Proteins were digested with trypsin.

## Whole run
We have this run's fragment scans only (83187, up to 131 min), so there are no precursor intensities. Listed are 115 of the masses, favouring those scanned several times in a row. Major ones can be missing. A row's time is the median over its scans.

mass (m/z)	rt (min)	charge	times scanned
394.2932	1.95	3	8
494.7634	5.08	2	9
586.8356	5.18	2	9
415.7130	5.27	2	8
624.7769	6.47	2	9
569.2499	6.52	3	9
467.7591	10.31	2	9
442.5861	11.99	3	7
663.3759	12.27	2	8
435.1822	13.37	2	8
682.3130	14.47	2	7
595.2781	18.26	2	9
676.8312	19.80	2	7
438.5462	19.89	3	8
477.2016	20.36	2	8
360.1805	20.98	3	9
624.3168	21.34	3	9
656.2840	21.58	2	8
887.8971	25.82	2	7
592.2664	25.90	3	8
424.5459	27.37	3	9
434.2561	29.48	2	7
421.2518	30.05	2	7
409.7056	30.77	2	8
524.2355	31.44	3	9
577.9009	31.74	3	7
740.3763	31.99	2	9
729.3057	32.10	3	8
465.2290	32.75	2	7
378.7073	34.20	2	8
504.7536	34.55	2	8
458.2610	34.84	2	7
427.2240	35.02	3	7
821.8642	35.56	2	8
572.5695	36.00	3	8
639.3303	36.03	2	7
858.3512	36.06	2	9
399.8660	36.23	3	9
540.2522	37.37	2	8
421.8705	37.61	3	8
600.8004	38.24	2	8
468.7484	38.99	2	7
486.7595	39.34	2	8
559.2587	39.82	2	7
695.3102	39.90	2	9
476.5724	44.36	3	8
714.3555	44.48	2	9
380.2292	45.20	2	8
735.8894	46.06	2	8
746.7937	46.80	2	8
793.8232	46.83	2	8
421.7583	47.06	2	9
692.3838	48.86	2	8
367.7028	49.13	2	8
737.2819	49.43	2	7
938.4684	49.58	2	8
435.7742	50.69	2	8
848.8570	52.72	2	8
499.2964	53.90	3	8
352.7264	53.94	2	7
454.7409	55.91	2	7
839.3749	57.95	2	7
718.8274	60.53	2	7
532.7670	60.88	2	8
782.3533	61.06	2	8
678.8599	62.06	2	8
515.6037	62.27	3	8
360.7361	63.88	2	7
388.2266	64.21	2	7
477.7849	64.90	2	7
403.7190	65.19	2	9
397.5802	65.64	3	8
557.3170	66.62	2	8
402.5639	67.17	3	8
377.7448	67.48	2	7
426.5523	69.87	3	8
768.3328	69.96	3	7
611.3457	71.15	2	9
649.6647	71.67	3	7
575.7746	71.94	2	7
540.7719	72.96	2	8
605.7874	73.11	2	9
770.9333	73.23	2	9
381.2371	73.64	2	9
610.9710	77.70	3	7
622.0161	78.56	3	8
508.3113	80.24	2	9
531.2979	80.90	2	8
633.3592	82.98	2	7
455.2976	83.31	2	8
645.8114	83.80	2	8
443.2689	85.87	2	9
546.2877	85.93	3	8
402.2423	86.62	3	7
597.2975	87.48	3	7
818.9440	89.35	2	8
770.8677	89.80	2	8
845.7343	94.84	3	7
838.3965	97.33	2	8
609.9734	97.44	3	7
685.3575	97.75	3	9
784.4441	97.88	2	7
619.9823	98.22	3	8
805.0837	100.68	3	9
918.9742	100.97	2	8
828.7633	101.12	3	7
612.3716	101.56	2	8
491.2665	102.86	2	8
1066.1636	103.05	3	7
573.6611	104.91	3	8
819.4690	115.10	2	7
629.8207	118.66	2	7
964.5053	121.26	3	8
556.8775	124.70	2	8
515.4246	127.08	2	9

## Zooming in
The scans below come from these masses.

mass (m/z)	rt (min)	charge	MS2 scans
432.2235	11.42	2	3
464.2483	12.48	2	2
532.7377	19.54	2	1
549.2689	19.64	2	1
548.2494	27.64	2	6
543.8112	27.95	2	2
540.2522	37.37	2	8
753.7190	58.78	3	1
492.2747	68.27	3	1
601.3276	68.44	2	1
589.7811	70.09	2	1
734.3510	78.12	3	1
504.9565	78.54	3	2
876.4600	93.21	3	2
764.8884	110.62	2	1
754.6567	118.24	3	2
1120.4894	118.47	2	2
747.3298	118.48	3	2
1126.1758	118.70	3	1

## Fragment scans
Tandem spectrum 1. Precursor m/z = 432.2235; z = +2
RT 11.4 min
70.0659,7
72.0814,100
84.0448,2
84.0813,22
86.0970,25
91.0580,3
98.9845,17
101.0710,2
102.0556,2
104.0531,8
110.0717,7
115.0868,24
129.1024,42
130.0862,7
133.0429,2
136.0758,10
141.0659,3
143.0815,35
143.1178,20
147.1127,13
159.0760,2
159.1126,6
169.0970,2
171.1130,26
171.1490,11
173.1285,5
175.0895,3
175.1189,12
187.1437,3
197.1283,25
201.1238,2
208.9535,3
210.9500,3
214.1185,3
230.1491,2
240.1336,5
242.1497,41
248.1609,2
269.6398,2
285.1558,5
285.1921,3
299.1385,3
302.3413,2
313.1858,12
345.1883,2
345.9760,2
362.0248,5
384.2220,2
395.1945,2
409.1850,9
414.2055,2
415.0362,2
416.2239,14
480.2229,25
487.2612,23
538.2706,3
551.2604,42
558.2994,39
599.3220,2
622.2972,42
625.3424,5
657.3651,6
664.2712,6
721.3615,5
Peak identities: y1 = 175.1189, y3 = 409.1850, y4 = 480.2229, y5 = 551.2604, y6 = 622.2972, y7 = 721.3615, b2 = 143.0815, b3 = 242.1497, b4 = 313.1858, b5 = 384.2220, y3-CH4SO = 345.1883, y4-CH4SO = 416.2239, y5-CH4SO = 487.2612, y6-CH4SO = 558.2994, y7-CH4SO = 657.3651, a2 = 115.0868, a4 = 285.1921, int AS-H2O = 141.0659, int AV-CO = 143.1178, int AS = 159.0760, int AV = 171.1130, int AAA = 214.1185, imm V = 72.0814, imm M = 104.0531
Potential peptides:
  AAVAAASM(ox)R (0.99)

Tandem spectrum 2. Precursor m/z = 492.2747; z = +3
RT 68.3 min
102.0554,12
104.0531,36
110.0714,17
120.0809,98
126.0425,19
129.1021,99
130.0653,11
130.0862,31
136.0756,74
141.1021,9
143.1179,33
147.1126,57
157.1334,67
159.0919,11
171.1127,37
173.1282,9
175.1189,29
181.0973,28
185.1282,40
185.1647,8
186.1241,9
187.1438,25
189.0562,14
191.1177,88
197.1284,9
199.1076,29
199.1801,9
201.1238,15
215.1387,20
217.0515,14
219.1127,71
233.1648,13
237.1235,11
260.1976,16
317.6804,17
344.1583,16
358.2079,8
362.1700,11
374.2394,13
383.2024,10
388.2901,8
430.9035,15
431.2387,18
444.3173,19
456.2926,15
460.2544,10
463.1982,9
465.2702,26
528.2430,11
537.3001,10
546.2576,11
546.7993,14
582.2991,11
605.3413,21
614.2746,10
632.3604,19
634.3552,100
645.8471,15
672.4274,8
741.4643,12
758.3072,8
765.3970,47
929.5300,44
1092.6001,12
Peak identities: y1 = 147.1126, y3 = 388.2901, y5 = 632.3604, y8 = 929.5300, y8++ = 465.2702, y9 = 1092.6001, y9++ = 546.7993, y11++ = 645.8471, y11+++ = 430.9035, b2 = 185.1282, y1-H2O = 129.1021, y1-NH3 = 130.0862, a2 = 157.1334, int PTY-H2O = 344.1583, int PTY = 362.1700, int PTYPS = 546.2576, imm E = 102.0554, imm Y = 136.0756, y11+++ M+1 = 431.2387
Potential peptides:
  IAPTYPSLDELKK (0.99)

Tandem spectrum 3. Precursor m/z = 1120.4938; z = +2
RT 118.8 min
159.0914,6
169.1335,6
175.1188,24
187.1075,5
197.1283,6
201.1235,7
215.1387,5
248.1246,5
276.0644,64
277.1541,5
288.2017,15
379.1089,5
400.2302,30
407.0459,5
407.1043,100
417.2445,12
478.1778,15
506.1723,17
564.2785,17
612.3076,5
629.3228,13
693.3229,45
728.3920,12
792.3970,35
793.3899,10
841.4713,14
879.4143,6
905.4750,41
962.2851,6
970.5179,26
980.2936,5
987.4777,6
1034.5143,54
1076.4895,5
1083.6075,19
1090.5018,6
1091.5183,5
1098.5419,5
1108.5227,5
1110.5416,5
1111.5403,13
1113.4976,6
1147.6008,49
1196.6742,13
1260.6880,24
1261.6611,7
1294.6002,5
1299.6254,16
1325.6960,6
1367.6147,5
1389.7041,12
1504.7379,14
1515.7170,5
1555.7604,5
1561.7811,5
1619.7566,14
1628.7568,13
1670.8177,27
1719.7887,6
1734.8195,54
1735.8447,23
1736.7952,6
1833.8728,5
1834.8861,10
Peak identities: y1 = 175.1188, y2 = 288.2017, y3 = 417.2445, y4 = 564.2785, y5 = 693.3229, y6 = 792.3970, y7 = 905.4750, y8 = 1034.5143, y9 = 1147.6008, y10 = 1260.6880, y12 = 1504.7379, y14 = 1734.8195, y15 = 1833.8728, b2 = 276.0644, b3 = 407.1043, b4 = 506.1723, b8 = 980.2936, y5-CH4SO = 629.3228, y6-CH4SO = 728.3920, y7-CH4SO = 841.4713, y8-CH4SO = 970.5179, y9-CH4SO = 1083.6075, y14-CH4SO = 1670.8177, b8-H2O = 962.2851, a3 = 379.1089, a4 = 478.1778, y15 M+1 = 1834.8861
Potential peptides:
  C(cam)DMVDDDELLELVEM(ox)EIR (0.99)

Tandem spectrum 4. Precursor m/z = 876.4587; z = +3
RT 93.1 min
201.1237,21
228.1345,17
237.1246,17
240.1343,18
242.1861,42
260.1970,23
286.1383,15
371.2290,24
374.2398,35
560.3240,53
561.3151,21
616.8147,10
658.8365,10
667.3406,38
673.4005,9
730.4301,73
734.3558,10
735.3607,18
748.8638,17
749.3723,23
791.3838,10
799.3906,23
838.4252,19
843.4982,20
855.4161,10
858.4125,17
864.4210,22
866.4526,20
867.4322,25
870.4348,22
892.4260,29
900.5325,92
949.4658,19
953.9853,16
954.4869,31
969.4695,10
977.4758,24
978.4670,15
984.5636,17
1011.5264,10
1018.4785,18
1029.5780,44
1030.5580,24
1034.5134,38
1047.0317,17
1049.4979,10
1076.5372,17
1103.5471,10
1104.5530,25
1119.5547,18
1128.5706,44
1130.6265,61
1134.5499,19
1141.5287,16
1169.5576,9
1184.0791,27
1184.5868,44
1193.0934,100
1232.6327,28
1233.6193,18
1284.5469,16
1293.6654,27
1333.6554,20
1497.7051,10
Peak identities: y2 = 260.1970, y3 = 374.2398, y4 = 560.3240, y5 = 673.4005, y6 = 730.4301, y7 = 843.4982, y8 = 900.5325, y9 = 1029.5780, y10 = 1130.6265, y11 = 1293.6654, y18++ = 1011.5264, y19++ = 1047.0317, y20++ = 1128.5706, y21++ = 1193.0934, y22+++ = 838.4252, b2 = 242.1861, b3 = 371.2290, b9 = 1104.5530, b11 = 1232.6327, b11++ = 616.8147, b12 = 1333.6554, b12++ = 667.3406, b13++ = 748.8638, b14++ = 799.3906, b16++ = 892.4260, b18++ = 977.4758, b21++ = 1184.0791, y16-NH3++ = 867.4322, y20-H2O++ = 1119.5547, y21-NH3++ = 1184.5868, b12-NH3++ = 658.8365, b15-NH3++ = 855.4161, precursor-NH3+++ = 870.4348, int NI = 228.1345, int VEG = 286.1383, b13++ M+1 = 749.3723
Potential peptides:
  IKEYADRVEGATYTEGLGIWNIK at M+1 (0.99)

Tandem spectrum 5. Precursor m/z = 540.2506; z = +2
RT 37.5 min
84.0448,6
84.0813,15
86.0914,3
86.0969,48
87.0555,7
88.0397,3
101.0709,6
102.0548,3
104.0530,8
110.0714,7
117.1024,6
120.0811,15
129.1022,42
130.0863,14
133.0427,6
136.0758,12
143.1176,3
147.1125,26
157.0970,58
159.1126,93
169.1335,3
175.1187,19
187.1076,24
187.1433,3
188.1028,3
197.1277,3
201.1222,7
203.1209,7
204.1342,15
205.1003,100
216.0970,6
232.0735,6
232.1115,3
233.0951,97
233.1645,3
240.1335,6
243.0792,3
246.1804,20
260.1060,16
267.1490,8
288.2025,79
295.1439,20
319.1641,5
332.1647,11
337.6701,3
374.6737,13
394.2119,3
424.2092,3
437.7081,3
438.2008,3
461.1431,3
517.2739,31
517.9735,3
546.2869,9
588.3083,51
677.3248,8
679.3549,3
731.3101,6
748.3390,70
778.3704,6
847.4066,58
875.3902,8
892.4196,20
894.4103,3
Peak identities: y1 = 175.1187, y2 = 288.2025, y5 = 517.2739, y6 = 588.3083, y7 = 748.3390, y7++ = 374.6737, y8 = 847.4066, y8++ = 424.2092, b2 = 233.0951, b3 = 332.1647, y7-NH3 = 731.3101, a2 = 205.1003, int C(cam)A = 232.0735, int VC(cam)-CO = 232.1115, int VC(cam) = 260.1060, imm L/I = 86.0969, imm D = 88.0397, imm M = 104.0530, imm C(cam) = 133.0427
Potential peptides:
  TMVC(cam)AGGDIR (0.99)

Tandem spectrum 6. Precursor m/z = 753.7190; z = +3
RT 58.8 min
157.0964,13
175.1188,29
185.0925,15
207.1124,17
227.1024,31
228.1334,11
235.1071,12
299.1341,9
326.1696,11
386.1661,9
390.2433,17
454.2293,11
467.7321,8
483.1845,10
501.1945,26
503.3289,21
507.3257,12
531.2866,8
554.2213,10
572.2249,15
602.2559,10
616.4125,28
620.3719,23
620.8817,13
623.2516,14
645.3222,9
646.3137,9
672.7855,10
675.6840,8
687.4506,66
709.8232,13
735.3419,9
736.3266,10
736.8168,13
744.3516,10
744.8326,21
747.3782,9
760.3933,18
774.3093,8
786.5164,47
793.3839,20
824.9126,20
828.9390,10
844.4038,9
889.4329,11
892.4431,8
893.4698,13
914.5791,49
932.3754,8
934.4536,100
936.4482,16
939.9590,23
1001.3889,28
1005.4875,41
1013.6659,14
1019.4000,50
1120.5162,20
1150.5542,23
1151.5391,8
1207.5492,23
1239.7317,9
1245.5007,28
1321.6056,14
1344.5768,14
Peak identities: y1 = 175.1188, y3 = 390.2433, y4 = 503.3289, y5 = 616.4125, y6 = 687.4506, y7 = 786.5164, y8 = 914.5791, y9++ = 507.3257, y11 = 1239.7317, y11++ = 620.3719, y16++ = 828.9390, y17++ = 893.4698, b2 = 235.1071, b5 = 602.2559, b7 = 774.3093, b9 = 932.3754, b10 = 1019.4000, b12 = 1245.5007, b12++ = 623.2516, b13 = 1344.5768, b13++ = 672.7855, b14++ = 736.8168, b10-H2O = 1001.3889, b10-H2O++ = 501.1945, a2 = 207.1124, precursor-H2O+++ = 747.3782, int SP-CO = 157.0964, int SP = 185.0925, int PE = 227.1024, int VQ = 228.1334, int PEV = 326.1696, int PEVQ = 454.2293
Potential peptides:
  YATHEGDTGSPEVQVALLSKR at M+1 (0.99)

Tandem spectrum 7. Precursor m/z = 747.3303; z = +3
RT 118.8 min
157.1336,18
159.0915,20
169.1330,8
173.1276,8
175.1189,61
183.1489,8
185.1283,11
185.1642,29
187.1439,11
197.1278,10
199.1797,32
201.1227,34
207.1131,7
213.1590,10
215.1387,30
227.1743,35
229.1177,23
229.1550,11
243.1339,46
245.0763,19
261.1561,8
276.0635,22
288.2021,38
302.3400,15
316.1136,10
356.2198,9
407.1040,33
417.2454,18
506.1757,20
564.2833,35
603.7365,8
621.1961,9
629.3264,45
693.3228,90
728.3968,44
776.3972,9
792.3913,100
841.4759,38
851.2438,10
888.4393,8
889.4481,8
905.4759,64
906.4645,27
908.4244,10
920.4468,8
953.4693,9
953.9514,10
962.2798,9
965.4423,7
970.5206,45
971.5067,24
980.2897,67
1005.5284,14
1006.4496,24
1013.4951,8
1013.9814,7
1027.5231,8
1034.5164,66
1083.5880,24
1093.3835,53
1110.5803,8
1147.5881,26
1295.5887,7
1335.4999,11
Same neutral mass as scan 3, at another charge and at about the same time. The peaks in common include scan 3's y2, y3, y4, y5, y6, y7, y8 and y9.
Peak identities: y1 = 175.1189, y2 = 288.2021, y3 = 417.2454, y4 = 564.2833, y5 = 693.3228, y6 = 792.3913, y7 = 905.4759, y8 = 1034.5164, y9 = 1147.5881, b2 = 276.0635, b3 = 407.1040, b4 = 506.1757, b5 = 621.1961, b7 = 851.2438, b8 = 980.2897, b9 = 1093.3835, b11 = 1335.4999, y5-CH4SO = 629.3264, y6-CH4SO = 728.3968, y7-CH4SO = 841.4759, y7-NH3 = 888.4393, y8-CH4SO = 970.5206, y15-H2O++ = 908.4244, b8-H2O = 962.2798, int LV-CO = 185.1642, int LL-CO = 199.1797, int VE-CO = 201.1227, int LV = 213.1590, int EL-CO = 215.1387, int LL = 227.1743, int VE = 229.1177, int EL = 243.1339, int DE = 245.0763, int ELL = 356.2198, y7-NH3 M+1 = 889.4481
Potential peptides:
  C(cam)DMVDDDELLELVEM(ox)EIR (0.99)

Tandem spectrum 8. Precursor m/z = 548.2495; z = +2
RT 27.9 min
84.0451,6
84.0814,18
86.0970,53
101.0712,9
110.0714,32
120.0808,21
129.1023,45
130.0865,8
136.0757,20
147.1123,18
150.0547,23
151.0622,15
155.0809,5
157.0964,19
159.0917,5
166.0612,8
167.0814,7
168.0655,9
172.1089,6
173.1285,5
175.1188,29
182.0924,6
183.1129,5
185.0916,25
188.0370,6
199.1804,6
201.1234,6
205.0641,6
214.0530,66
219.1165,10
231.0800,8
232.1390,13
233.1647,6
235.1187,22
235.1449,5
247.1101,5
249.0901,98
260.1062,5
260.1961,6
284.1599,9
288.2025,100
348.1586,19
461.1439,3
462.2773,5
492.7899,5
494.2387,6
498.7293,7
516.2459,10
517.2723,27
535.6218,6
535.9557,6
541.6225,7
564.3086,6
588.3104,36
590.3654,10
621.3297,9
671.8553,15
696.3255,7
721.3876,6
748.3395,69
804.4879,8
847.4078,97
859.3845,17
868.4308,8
Relative to scan 5, the neutral mass is about 16.00 Da heavier. Shared peaks include that scan's y1, y2, y5, y6, y7 and y8. Shifted by that mass: that scan's b2 to 249.0901, b3 to 348.1586.
Peak identities: y1 = 175.1188, y2 = 288.2025, y5 = 517.2723, y6 = 588.3104, y7 = 748.3395, y8 = 847.4078, b2 = 249.0901, b3 = 348.1586, b2-CH4SO = 185.0916, b2-H2O = 231.0800, b3-CH4SO = 284.1599, precursor-CH4SO++ = 516.2459, int M(ox)V-CO = 219.1165, int M(ox)V = 247.1101, int VC(cam) = 260.1062, imm L/I = 86.0970
Potential peptides:
  TM(ox)VC(cam)AGGDIR (0.99)

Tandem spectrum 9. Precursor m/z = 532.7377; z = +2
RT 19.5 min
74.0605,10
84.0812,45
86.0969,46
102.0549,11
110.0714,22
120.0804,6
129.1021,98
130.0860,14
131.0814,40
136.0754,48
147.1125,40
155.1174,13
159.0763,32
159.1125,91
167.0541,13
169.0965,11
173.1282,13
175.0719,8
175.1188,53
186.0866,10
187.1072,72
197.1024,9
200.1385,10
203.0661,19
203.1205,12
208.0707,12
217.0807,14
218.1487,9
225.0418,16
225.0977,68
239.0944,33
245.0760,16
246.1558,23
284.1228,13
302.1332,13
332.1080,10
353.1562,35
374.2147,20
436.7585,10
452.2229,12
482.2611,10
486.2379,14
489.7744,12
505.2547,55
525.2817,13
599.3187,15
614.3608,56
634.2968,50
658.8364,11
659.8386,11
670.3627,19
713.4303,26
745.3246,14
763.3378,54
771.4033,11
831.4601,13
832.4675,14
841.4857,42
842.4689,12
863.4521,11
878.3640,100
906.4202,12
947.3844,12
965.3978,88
Peak identities: y1 = 175.1188, y2 = 246.1558, y3 = 374.2147, y4 = 505.2547, y5 = 634.2968, y6 = 763.3378, y7 = 878.3640, y8 = 965.3978, b2 = 187.1072, b3 = 302.1332, y6-H2O = 745.3246, y8-H2O = 947.3844, b2-H2O = 169.0965, b3-H2O = 284.1228, a2 = 159.1125, int SDE = 332.1080, imm E = 102.0549
Potential peptides:
  VSDEEMQAR (0.99)
Likely co-fragmented peptide: SHQVPLASAR (2+, m/z 533.29): b2 = 225.0977, b3 = 353.1562, b4 = 452.2229, y6 = 614.3608, y7 = 713.4303, y8 = 841.4857

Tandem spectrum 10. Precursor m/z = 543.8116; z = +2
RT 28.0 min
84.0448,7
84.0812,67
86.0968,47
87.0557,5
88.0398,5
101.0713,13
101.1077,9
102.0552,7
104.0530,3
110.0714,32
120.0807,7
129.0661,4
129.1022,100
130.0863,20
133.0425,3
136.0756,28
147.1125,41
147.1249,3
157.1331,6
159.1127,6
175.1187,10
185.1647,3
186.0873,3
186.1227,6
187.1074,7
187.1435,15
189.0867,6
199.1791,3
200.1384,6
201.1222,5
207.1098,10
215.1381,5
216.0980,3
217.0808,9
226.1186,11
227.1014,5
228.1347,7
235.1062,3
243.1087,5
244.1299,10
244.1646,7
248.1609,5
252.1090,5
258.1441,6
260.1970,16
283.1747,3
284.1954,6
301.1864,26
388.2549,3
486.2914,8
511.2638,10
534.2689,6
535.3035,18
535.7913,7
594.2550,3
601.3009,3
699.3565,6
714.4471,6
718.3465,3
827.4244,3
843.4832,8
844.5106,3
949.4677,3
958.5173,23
Peak identities: y1 = 147.1125, y2 = 260.1970, y3 = 388.2549, y4++ = 244.1646, y6 = 714.4471, y7 = 843.4832, y8 = 958.5173, b2 = 244.1299, b6 = 699.3565, b7 = 827.4244, y1-H2O = 129.1022, y1-NH3 = 130.0863, b2-H2O = 226.1186, b2-NH3 = 227.1014, a1 = 101.1077, precursor-NH3++ = 535.3035, imm E-H2O = 84.0448, imm K-NH3 = 84.0812, imm L/I = 86.0968, imm D = 88.0398, imm Q = 101.0713, imm E = 102.0552
Potential peptides:
  KDEVQVQLK (0.99)

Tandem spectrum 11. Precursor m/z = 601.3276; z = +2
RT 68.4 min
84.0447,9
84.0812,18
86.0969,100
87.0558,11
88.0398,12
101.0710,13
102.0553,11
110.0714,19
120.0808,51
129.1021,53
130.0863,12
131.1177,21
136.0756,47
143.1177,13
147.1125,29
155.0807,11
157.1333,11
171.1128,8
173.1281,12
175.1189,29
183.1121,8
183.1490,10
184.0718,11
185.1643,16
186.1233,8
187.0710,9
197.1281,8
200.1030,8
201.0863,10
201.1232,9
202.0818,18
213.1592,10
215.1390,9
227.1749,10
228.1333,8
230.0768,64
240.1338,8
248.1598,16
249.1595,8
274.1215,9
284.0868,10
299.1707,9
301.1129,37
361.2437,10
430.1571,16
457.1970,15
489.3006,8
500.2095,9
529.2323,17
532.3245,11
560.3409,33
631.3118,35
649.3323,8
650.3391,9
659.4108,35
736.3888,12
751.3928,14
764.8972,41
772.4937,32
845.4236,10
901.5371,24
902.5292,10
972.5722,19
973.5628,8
Peak identities: y1 = 147.1125, y2 = 248.1598, y3 = 361.2437, y4 = 489.3006, y5 = 560.3409, y6 = 659.4108, y7 = 772.4937, y8 = 901.5371, y9 = 972.5722, b2 = 230.0768, b3 = 301.1129, b4 = 430.1571, y1-H2O = 129.1021, y1-NH3 = 130.0863, b3-NH3 = 284.0868, a1 = 87.0558, a2 = 202.0818, int VA-CO = 143.1177, int VA = 171.1128, int LV-CO = 185.1643, int DA = 187.0710, int IT-H2O = 197.1281, int AQ = 200.1030, int AE = 201.0863, int LV = 213.1592, int IT = 215.1390, int VAQ = 299.1707, imm E-H2O = 84.0447, imm K-NH3 = 84.0812, imm L/I = 86.0969, imm D = 88.0398, imm Q = 101.0710, imm E = 102.0553
Potential peptides:
  NDAELVAQITK (0.99)

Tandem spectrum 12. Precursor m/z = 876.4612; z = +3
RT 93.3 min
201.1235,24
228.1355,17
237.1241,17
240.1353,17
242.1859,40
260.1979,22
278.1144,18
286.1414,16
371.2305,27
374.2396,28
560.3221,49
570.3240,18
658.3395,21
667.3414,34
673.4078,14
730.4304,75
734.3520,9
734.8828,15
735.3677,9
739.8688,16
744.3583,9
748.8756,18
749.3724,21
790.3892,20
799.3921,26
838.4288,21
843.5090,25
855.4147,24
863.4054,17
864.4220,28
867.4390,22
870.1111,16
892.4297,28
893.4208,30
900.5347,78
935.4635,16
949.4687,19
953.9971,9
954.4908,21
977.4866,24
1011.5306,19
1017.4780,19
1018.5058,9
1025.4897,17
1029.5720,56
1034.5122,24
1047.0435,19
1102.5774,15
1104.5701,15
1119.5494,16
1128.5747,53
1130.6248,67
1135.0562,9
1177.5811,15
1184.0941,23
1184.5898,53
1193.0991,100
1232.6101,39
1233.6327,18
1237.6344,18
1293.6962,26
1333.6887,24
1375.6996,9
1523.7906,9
Peak identities: y2 = 260.1979, y3 = 374.2396, y4 = 560.3221, y5 = 673.4078, y6 = 730.4304, y7 = 843.5090, y8 = 900.5347, y9 = 1029.5720, y10 = 1130.6248, y11 = 1293.6962, y17++ = 953.9971, y18++ = 1011.5306, y19++ = 1047.0435, y20++ = 1128.5747, y21++ = 1193.0991, y22+++ = 838.4288, b2 = 242.1859, b3 = 371.2305, b9 = 1104.5701, b11 = 1232.6101, b12 = 1333.6887, b12++ = 667.3414, b13++ = 748.8756, b14++ = 799.3921, b16++ = 892.4297, b18++ = 977.4866, b21++ = 1184.0941, y16-NH3++ = 867.4390, y20-H2O++ = 1119.5494, y21-NH3++ = 1184.5898, b12-H2O++ = 658.3395, b13-H2O++ = 739.8688, b14-H2O++ = 790.3892, b15-NH3++ = 855.4147, precursor-H2O+++ = 870.1111, int NI = 228.1355, int VEG = 286.1414, b13++ M+1 = 749.3724, y17++ M+1 = 954.4908
Potential peptides:
  IKEYADRVEGATYTEGLGIWNIK at M+1 (0.99)

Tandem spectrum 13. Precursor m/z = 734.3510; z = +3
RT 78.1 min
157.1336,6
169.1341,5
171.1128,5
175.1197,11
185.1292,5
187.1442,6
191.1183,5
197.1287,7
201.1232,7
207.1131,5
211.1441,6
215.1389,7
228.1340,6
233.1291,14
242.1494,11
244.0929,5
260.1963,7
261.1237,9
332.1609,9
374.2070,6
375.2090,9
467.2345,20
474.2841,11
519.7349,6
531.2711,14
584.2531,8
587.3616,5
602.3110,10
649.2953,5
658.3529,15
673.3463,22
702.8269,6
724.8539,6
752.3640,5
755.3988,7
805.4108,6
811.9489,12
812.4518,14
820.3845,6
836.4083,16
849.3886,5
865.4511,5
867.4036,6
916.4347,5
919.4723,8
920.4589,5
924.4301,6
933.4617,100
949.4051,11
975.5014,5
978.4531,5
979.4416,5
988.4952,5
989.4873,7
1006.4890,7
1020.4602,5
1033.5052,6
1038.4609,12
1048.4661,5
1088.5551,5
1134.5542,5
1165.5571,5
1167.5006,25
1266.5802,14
Peak identities: y1 = 175.1197, y4 = 531.2711, y5 = 602.3110, y6 = 673.3463, y7 = 836.4083, y8 = 933.4617, y8++ = 467.2345, b7 = 752.3640, b8 = 867.4036, b9 = 924.4301, b10 = 1038.4609, b10++ = 519.7349, b11 = 1167.5006, b11++ = 584.2531, b12 = 1266.5802, y8-NH3 = 916.4347, b6-H2O++ = 332.1609, b8-H2O = 849.3886, b10-H2O = 1020.4602, a2 = 191.1183, int VP-CO = 169.1341, int VP = 197.1287, int PY-CO = 233.1291, int NE = 244.0929, int PY = 261.1237, int PHLDAD = 649.2953
Potential peptides:
  FAPHLDADGNEVPYAAPQMR at M+2 (0.99)

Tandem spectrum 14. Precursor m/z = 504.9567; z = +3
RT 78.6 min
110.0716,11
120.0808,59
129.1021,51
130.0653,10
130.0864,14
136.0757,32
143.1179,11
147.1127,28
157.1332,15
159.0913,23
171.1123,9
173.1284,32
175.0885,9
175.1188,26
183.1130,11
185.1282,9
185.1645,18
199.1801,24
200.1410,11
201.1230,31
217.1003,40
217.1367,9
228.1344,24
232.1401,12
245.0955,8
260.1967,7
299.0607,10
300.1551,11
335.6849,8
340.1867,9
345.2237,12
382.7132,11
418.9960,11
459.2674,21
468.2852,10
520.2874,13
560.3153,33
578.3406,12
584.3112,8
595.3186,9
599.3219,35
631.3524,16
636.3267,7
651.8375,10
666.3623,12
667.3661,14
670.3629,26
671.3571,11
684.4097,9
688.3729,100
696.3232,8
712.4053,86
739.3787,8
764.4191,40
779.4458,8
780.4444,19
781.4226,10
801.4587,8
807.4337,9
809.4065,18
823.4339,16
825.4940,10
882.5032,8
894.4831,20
Peak identities: y1 = 175.1188, y3 = 345.2237, y6 = 560.3153, y7 = 631.3524, y9 = 801.4587, b2 = 171.1123, b3 = 228.1344, b9 = 712.4053, b11 = 882.5032, a2 = 143.1179, a3 = 200.1410
Potential peptides:
  AVGAGSIVGAVAGASVAR (0.90)

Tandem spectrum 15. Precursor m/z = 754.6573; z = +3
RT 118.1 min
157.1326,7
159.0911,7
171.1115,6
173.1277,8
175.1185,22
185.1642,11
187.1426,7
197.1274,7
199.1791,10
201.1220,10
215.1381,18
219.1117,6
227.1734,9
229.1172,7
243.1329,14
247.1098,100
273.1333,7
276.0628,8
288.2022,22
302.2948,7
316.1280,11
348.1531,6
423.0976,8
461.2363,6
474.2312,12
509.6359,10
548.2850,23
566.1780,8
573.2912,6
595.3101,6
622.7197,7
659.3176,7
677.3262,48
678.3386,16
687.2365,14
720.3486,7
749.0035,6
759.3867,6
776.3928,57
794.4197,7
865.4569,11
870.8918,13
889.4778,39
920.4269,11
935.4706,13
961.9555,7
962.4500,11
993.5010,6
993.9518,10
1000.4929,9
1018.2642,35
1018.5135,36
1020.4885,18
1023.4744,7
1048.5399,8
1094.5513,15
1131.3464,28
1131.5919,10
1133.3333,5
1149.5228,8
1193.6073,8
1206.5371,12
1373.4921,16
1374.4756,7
Relative to scan 3, the neutral mass is about 21.98 Da heavier. Shared peaks include scan 3's b2, y1 and y2.
Peak identities: y1 = 175.1185, y2 = 288.2022, y4 = 548.2850, y5 = 677.3262, y6 = 776.3928, y7 = 889.4778, y8 = 1018.5135, y9 = 1131.5919, y14++ = 870.8918, y15++ = 920.4269, y16++ = 993.9518, b2 = 276.0628, b3 = 423.0976, b8 = 1018.2642, b9 = 1131.3464, b11 = 1373.4921, y5-H2O = 659.3176, y8-H2O = 1000.4929, y16-CH4SO++ = 961.9555, int LL-CO = 199.1791, int VE-CO = 201.1220, int EL-CO = 215.1381, int LL = 227.1734, int VE = 229.1172, int EL = 243.1329, int M(ox)V = 247.1098, y16-CH4SO++ M+1 = 962.4500
Potential peptides:
  C(cam)DM(ox)VDDDELLELVEMEIR + a sodium ion in place of a proton (+21.982 Da) (site open) (0.90)

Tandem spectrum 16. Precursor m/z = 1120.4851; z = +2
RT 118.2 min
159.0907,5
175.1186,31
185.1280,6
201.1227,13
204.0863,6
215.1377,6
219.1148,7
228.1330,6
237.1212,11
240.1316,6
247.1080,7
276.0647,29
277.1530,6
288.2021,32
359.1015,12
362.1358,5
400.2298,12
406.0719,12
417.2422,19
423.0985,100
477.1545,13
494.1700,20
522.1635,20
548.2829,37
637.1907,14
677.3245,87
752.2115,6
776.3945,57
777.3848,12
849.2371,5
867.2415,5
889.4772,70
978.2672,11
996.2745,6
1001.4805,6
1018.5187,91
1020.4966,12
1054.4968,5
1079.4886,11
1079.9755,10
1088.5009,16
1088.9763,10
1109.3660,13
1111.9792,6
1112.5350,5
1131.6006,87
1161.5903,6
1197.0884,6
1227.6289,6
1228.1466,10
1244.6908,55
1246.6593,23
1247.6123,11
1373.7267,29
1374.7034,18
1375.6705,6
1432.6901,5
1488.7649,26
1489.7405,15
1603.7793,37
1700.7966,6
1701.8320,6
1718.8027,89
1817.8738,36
Same neutral mass as scan 7, in a different charge state. A modification may sit on another residue here, which would move the fragments between the two sites. Shared peaks include that scan's b2, y1, y2 and y3.
Peak identities: y1 = 175.1186, y2 = 288.2021, y3 = 417.2422, y4 = 548.2829, y5 = 677.3245, y6 = 776.3945, y7 = 889.4772, y8 = 1018.5187, y9 = 1131.6006, y10 = 1244.6908, y11 = 1373.7267, y12 = 1488.7649, y13 = 1603.7793, y14 = 1718.8027, y15 = 1817.8738, b2 = 276.0647, b3 = 423.0985, b4 = 522.1635, b5 = 637.1907, b6 = 752.2115, b7 = 867.2415, b8 = 996.2745, b9 = 1109.3660, y8-NH3 = 1001.4805, y14-H2O = 1700.7966, b3-CH4SO = 359.1015, b7-H2O = 849.2371, b8-H2O = 978.2672, a4 = 494.1700, precursor-NH3++ = 1111.9792, int M(ox)V-CO = 219.1148, int M(ox)V = 247.1080, int DM(ox)V = 362.1358
Potential peptides:
  C(cam)DM(ox)VDDDELLELVEMEIR (0.90)

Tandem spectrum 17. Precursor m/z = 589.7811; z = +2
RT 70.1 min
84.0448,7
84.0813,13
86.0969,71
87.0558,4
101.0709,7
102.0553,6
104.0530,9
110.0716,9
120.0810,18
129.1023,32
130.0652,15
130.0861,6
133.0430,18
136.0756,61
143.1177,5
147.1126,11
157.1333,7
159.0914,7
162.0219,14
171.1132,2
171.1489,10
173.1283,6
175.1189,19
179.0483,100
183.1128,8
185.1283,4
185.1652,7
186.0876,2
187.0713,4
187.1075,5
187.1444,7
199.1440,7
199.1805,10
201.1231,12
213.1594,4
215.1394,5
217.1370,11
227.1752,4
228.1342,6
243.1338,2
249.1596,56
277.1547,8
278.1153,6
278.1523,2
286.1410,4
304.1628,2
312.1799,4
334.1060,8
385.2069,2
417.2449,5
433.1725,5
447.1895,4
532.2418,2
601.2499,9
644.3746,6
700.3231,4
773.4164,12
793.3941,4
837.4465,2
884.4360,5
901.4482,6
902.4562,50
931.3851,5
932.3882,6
Peak identities: y1 = 179.0483, y2 = 278.1153, b2 = 199.1440, b4 = 385.2069, b5 = 532.2418, b9 = 901.4482, b9-CH4SO = 837.4465, a2 = 171.1489, int VDA = 286.1410, int DAM(ox) = 334.1060, int VDAM(ox) = 433.1725, int DAM(ox)L = 447.1895, imm Q-NH3 = 84.0448, imm L/I = 86.0969, imm Q = 101.0709, imm M = 104.0530, imm C(cam) = 133.0430
Potential peptides:
  VVDAM(ox)LAQGVC(cam) (0.99)
Likely co-fragmented peptide: YIEENLLER (2+, m/z 589.81): y1 = 175.1189, b2 = 277.1547, y2 = 304.1628, y3 = 417.2449, y5 = 644.3746, y6 = 773.4164, y7 = 902.4562

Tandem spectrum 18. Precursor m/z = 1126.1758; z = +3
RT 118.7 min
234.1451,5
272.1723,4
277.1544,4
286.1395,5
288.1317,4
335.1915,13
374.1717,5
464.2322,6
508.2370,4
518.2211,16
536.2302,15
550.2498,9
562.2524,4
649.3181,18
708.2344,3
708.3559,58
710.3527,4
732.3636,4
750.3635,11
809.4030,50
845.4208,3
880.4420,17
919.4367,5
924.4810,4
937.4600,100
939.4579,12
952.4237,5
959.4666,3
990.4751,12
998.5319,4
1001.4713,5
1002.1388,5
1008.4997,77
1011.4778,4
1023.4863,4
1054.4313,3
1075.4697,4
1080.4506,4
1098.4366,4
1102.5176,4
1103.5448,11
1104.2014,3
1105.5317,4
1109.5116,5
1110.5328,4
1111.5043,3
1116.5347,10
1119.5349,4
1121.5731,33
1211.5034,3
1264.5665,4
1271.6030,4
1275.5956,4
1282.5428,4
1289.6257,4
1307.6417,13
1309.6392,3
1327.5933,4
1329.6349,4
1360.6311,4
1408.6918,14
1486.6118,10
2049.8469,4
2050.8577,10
Peak identities: y2 = 234.1451, y3 = 335.1915, y4 = 464.2322, y6 = 708.3559, y7 = 809.4030, y8 = 880.4420, y9 = 937.4600, y10 = 1008.4997, y11 = 1121.5731, y13 = 1408.6918, b3 = 286.1395, b5 = 536.2302, b6 = 649.3181, b7 = 750.3635, b9 = 952.4237, b12 = 1211.5034, b13 = 1282.5428, b15 = 1486.6118, y10-H2O = 990.4751, b5-H2O = 518.2211, b7-H2O = 732.3636, b20-H2O = 2049.8469, a5 = 508.2370, int YI = 277.1544, int TW = 288.1317, int PFE = 374.1717, int PFETS = 562.2524, b20-H2O M+1 = 2050.8577
Potential peptides:
  AVDSYITSDSGDAGFFDSMTWLAGATPFETSK at M+2 (0.99)

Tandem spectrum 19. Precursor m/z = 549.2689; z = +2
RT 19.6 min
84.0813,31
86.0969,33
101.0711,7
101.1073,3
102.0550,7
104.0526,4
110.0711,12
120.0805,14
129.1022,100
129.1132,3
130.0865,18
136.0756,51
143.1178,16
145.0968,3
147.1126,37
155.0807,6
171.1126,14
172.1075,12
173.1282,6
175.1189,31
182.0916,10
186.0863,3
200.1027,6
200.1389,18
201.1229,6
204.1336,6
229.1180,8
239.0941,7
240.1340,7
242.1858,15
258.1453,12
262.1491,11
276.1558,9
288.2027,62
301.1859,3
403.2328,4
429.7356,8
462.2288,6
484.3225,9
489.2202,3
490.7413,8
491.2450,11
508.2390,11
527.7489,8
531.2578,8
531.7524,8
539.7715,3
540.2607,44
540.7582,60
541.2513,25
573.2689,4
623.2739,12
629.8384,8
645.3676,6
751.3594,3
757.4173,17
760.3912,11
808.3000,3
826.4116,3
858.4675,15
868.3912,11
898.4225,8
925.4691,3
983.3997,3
Peak identities: y1 = 147.1126, y2 = 276.1558, y4 = 508.2390, y5 = 623.2739, y6 = 751.3594, y7 = 898.4225, b2 = 200.1027, y1-H2O = 129.1022, y1-NH3 = 130.0865, y2-H2O = 258.1453, b2-H2O = 182.0916, b5-NH3 = 573.2689, a1 = 101.0711, a2 = 172.1075, precursor-H2O++ = 540.2607, precursor-NH3++ = 540.7582, imm K-NH3 = 84.0813, imm K = 101.1073, imm E = 102.0550, imm M = 104.0526, imm F = 120.0805
Potential peptides:
  QAFKDTMEK (0.95)

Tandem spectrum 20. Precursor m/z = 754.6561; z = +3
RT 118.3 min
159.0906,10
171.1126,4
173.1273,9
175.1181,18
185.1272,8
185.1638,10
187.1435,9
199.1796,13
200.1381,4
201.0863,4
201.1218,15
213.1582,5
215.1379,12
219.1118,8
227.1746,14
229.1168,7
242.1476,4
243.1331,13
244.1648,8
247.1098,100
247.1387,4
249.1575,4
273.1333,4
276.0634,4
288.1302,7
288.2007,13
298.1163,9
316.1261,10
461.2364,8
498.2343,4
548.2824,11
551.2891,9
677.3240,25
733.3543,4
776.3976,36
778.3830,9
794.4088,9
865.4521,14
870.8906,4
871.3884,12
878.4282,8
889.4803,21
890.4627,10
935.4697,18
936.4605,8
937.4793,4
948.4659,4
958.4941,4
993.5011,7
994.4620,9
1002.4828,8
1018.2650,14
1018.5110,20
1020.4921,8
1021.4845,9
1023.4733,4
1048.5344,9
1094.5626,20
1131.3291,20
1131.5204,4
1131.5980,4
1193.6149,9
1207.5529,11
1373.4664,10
The same precursor as scan 15 and at about the same time. The peaks in common include that scan's y2, y4, y5, y6, y7, y8, y9 and y14++.
Peak identities: y1 = 175.1181, y2 = 288.2007, y4 = 548.2824, y5 = 677.3240, y6 = 776.3976, y7 = 889.4803, y8 = 1018.5110, y9 = 1131.5980, y14++ = 870.8906, b2 = 276.0634, b8 = 1018.2650, b11 = 1373.4664
Potential peptides:
  C(cam)DM(ox)VDDDELLELVEMEIR plus a sodium ion in place of a proton (+21.982 Da), site not determined (0.90)

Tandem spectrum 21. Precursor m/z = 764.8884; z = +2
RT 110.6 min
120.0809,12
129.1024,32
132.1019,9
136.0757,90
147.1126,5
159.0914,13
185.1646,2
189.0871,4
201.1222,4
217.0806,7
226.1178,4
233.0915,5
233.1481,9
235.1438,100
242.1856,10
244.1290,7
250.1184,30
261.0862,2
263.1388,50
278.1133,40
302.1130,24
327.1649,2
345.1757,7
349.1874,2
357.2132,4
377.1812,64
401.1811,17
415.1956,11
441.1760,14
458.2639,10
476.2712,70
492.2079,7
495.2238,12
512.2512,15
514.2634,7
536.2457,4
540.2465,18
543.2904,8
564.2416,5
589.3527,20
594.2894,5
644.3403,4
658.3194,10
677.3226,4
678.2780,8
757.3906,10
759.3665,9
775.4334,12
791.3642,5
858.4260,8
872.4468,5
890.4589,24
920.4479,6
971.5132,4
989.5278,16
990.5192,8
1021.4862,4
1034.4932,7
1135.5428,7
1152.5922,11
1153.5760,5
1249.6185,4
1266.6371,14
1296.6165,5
Peak identities: y1 = 132.1019, y2 = 233.1481, y4 = 476.2712, y5 = 589.3527, y6 = 775.4334, y7 = 890.4589, y8 = 989.5278, y9 = 1152.5922, y10 = 1266.6371, b2 = 263.1388, b3 = 377.1812, b4 = 540.2465, b10 = 1296.6165, y4-H2O = 458.2639, y7-H2O = 872.4468, y8-H2O = 971.5132, y10-NH3 = 1249.6185, a2 = 235.1438, a3 = 349.1874, a4 = 512.2512, int DT-CO = 189.0871, int DT = 217.0806, int IK = 242.1856, int KD = 244.1290, int YN-CO = 250.1184, int YN = 278.1133, int DW = 302.1130, int KDT-H2O = 327.1649, int KDT = 345.1757, int IKD = 357.2132, int VDW = 401.1811, int DWI = 415.1956, int YNY = 441.1760, int NYVD = 492.2079, int VDWI = 514.2634, int DWIK = 543.2904, int YVDW = 564.2416, imm Y = 136.0757, imm W = 159.0914
Potential peptides:
  VYNYVDWIKDTI (0.99)

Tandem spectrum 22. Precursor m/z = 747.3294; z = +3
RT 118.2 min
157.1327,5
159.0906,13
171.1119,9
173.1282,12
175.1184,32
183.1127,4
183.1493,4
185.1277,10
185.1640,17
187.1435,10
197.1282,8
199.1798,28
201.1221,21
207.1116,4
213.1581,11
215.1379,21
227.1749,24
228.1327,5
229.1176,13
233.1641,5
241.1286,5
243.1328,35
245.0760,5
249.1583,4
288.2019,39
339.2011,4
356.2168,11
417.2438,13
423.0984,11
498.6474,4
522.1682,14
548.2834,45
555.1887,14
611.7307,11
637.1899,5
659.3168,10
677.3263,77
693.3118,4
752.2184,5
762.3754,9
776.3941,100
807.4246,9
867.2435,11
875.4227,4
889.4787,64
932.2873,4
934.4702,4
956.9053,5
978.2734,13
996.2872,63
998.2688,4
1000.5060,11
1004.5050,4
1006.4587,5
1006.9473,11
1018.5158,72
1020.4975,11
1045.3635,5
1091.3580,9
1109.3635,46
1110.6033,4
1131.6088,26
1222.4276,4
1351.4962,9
The same precursor as scan 7. A modification may sit on another residue here, which would move the fragments between the two sites. The peaks in common include that scan's y1, y2 and y3.
Peak identities: y1 = 175.1184, y2 = 288.2019, y3 = 417.2438, y4 = 548.2834, y5 = 677.3263, y6 = 776.3941, y7 = 889.4787, y8 = 1018.5158, y9 = 1131.6088, b3 = 423.0984, b4 = 522.1682, b5 = 637.1899, b6 = 752.2184, b7 = 867.2435, b8 = 996.2872, b9 = 1109.3635, b11 = 1351.4962, y5-H2O = 659.3168, y8-H2O = 1000.5060, b8-CH4SO = 932.2873, b8-H2O = 978.2734, b9-H2O = 1091.3580, int LV-CO = 185.1640, int LL-CO = 199.1798, int VE-CO = 201.1221, int LV = 213.1581, int EL-CO = 215.1379, int LL = 227.1749, int VE = 229.1176, int EL = 243.1328, int DE = 245.0760, int ELL = 356.2168
Potential peptides:
  C(cam)DM(ox)VDDDELLELVEMEIR (0.99)

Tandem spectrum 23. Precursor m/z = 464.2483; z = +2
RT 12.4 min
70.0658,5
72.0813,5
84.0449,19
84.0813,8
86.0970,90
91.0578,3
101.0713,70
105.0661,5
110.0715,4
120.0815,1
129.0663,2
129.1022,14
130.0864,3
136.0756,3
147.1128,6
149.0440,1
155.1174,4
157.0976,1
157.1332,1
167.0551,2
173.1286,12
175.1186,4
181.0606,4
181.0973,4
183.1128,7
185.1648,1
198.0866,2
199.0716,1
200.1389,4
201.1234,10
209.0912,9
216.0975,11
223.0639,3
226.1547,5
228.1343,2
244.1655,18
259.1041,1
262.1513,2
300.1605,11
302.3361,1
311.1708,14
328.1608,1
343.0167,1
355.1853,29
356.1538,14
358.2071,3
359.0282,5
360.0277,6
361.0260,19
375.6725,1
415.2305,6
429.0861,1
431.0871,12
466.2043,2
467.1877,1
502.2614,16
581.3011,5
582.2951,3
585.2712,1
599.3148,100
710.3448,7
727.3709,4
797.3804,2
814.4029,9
Peak identities: y1 = 147.1128, y2 = 244.1655, y3 = 358.2071, y4 = 415.2305, y5 = 502.2614, y6 = 599.3148, y6++ = 300.1605, y7 = 727.3709, y8 = 814.4029, b2 = 201.1234, y1-H2O = 129.1022, y1-NH3 = 130.0864, y2-H2O = 226.1547, y6-H2O = 581.3011, y7-NH3 = 710.3448, y7-H2O++ = 355.1853, y8-NH3 = 797.3804, b2-H2O = 183.1128, b3-H2O = 311.1708, a2 = 173.1286, int SQ-H2O = 198.0866, int SQ = 216.0975, int SGN = 259.1041, int PSGN = 356.1538, imm P = 70.0658, imm Q-NH3 = 84.0449, imm K-NH3 = 84.0813, imm L/I = 86.0970, imm Q = 101.0713
Potential peptides:
  ISQPSGNPK (0.99)

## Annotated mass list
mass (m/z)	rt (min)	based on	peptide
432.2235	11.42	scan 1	AAVAAASM(ox)R
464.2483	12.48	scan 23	ISQPSGNPK
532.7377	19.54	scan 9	VSDEEMQAR
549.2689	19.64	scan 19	QAFKDTMEK
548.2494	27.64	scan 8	TM(ox)VC(cam)AGGDIR
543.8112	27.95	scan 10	KDEVQVQLK
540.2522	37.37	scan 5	TMVC(cam)AGGDIR
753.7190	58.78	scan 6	YATHEGDTGSPEVQVALLSKR at M+1
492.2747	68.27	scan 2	IAPTYPSLDELKK
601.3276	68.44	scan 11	NDAELVAQITK
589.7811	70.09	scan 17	VVDAM(ox)LAQGVC(cam)
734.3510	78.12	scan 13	FAPHLDADGNEVPYAAPQMR at M+2
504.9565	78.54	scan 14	AVGAGSIVGAVAGASVAR
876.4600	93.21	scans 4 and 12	IKEYADRVEGATYTEGLGIWNIK at M+1
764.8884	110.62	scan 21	VYNYVDWIKDTI
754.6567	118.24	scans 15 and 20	C(cam)DM(ox)VDDDELLELVEMEIR plus a sodium ion in place of a proton (+21.982 Da), site not determined
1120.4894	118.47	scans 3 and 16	C(cam)DMVDDDELLELVEM(ox)EIR
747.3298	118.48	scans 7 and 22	C(cam)DMVDDDELLELVEM(ox)EIR
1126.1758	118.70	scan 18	AVDSYITSDSGDAGFFDSMTWLAGATPFETSK at M+2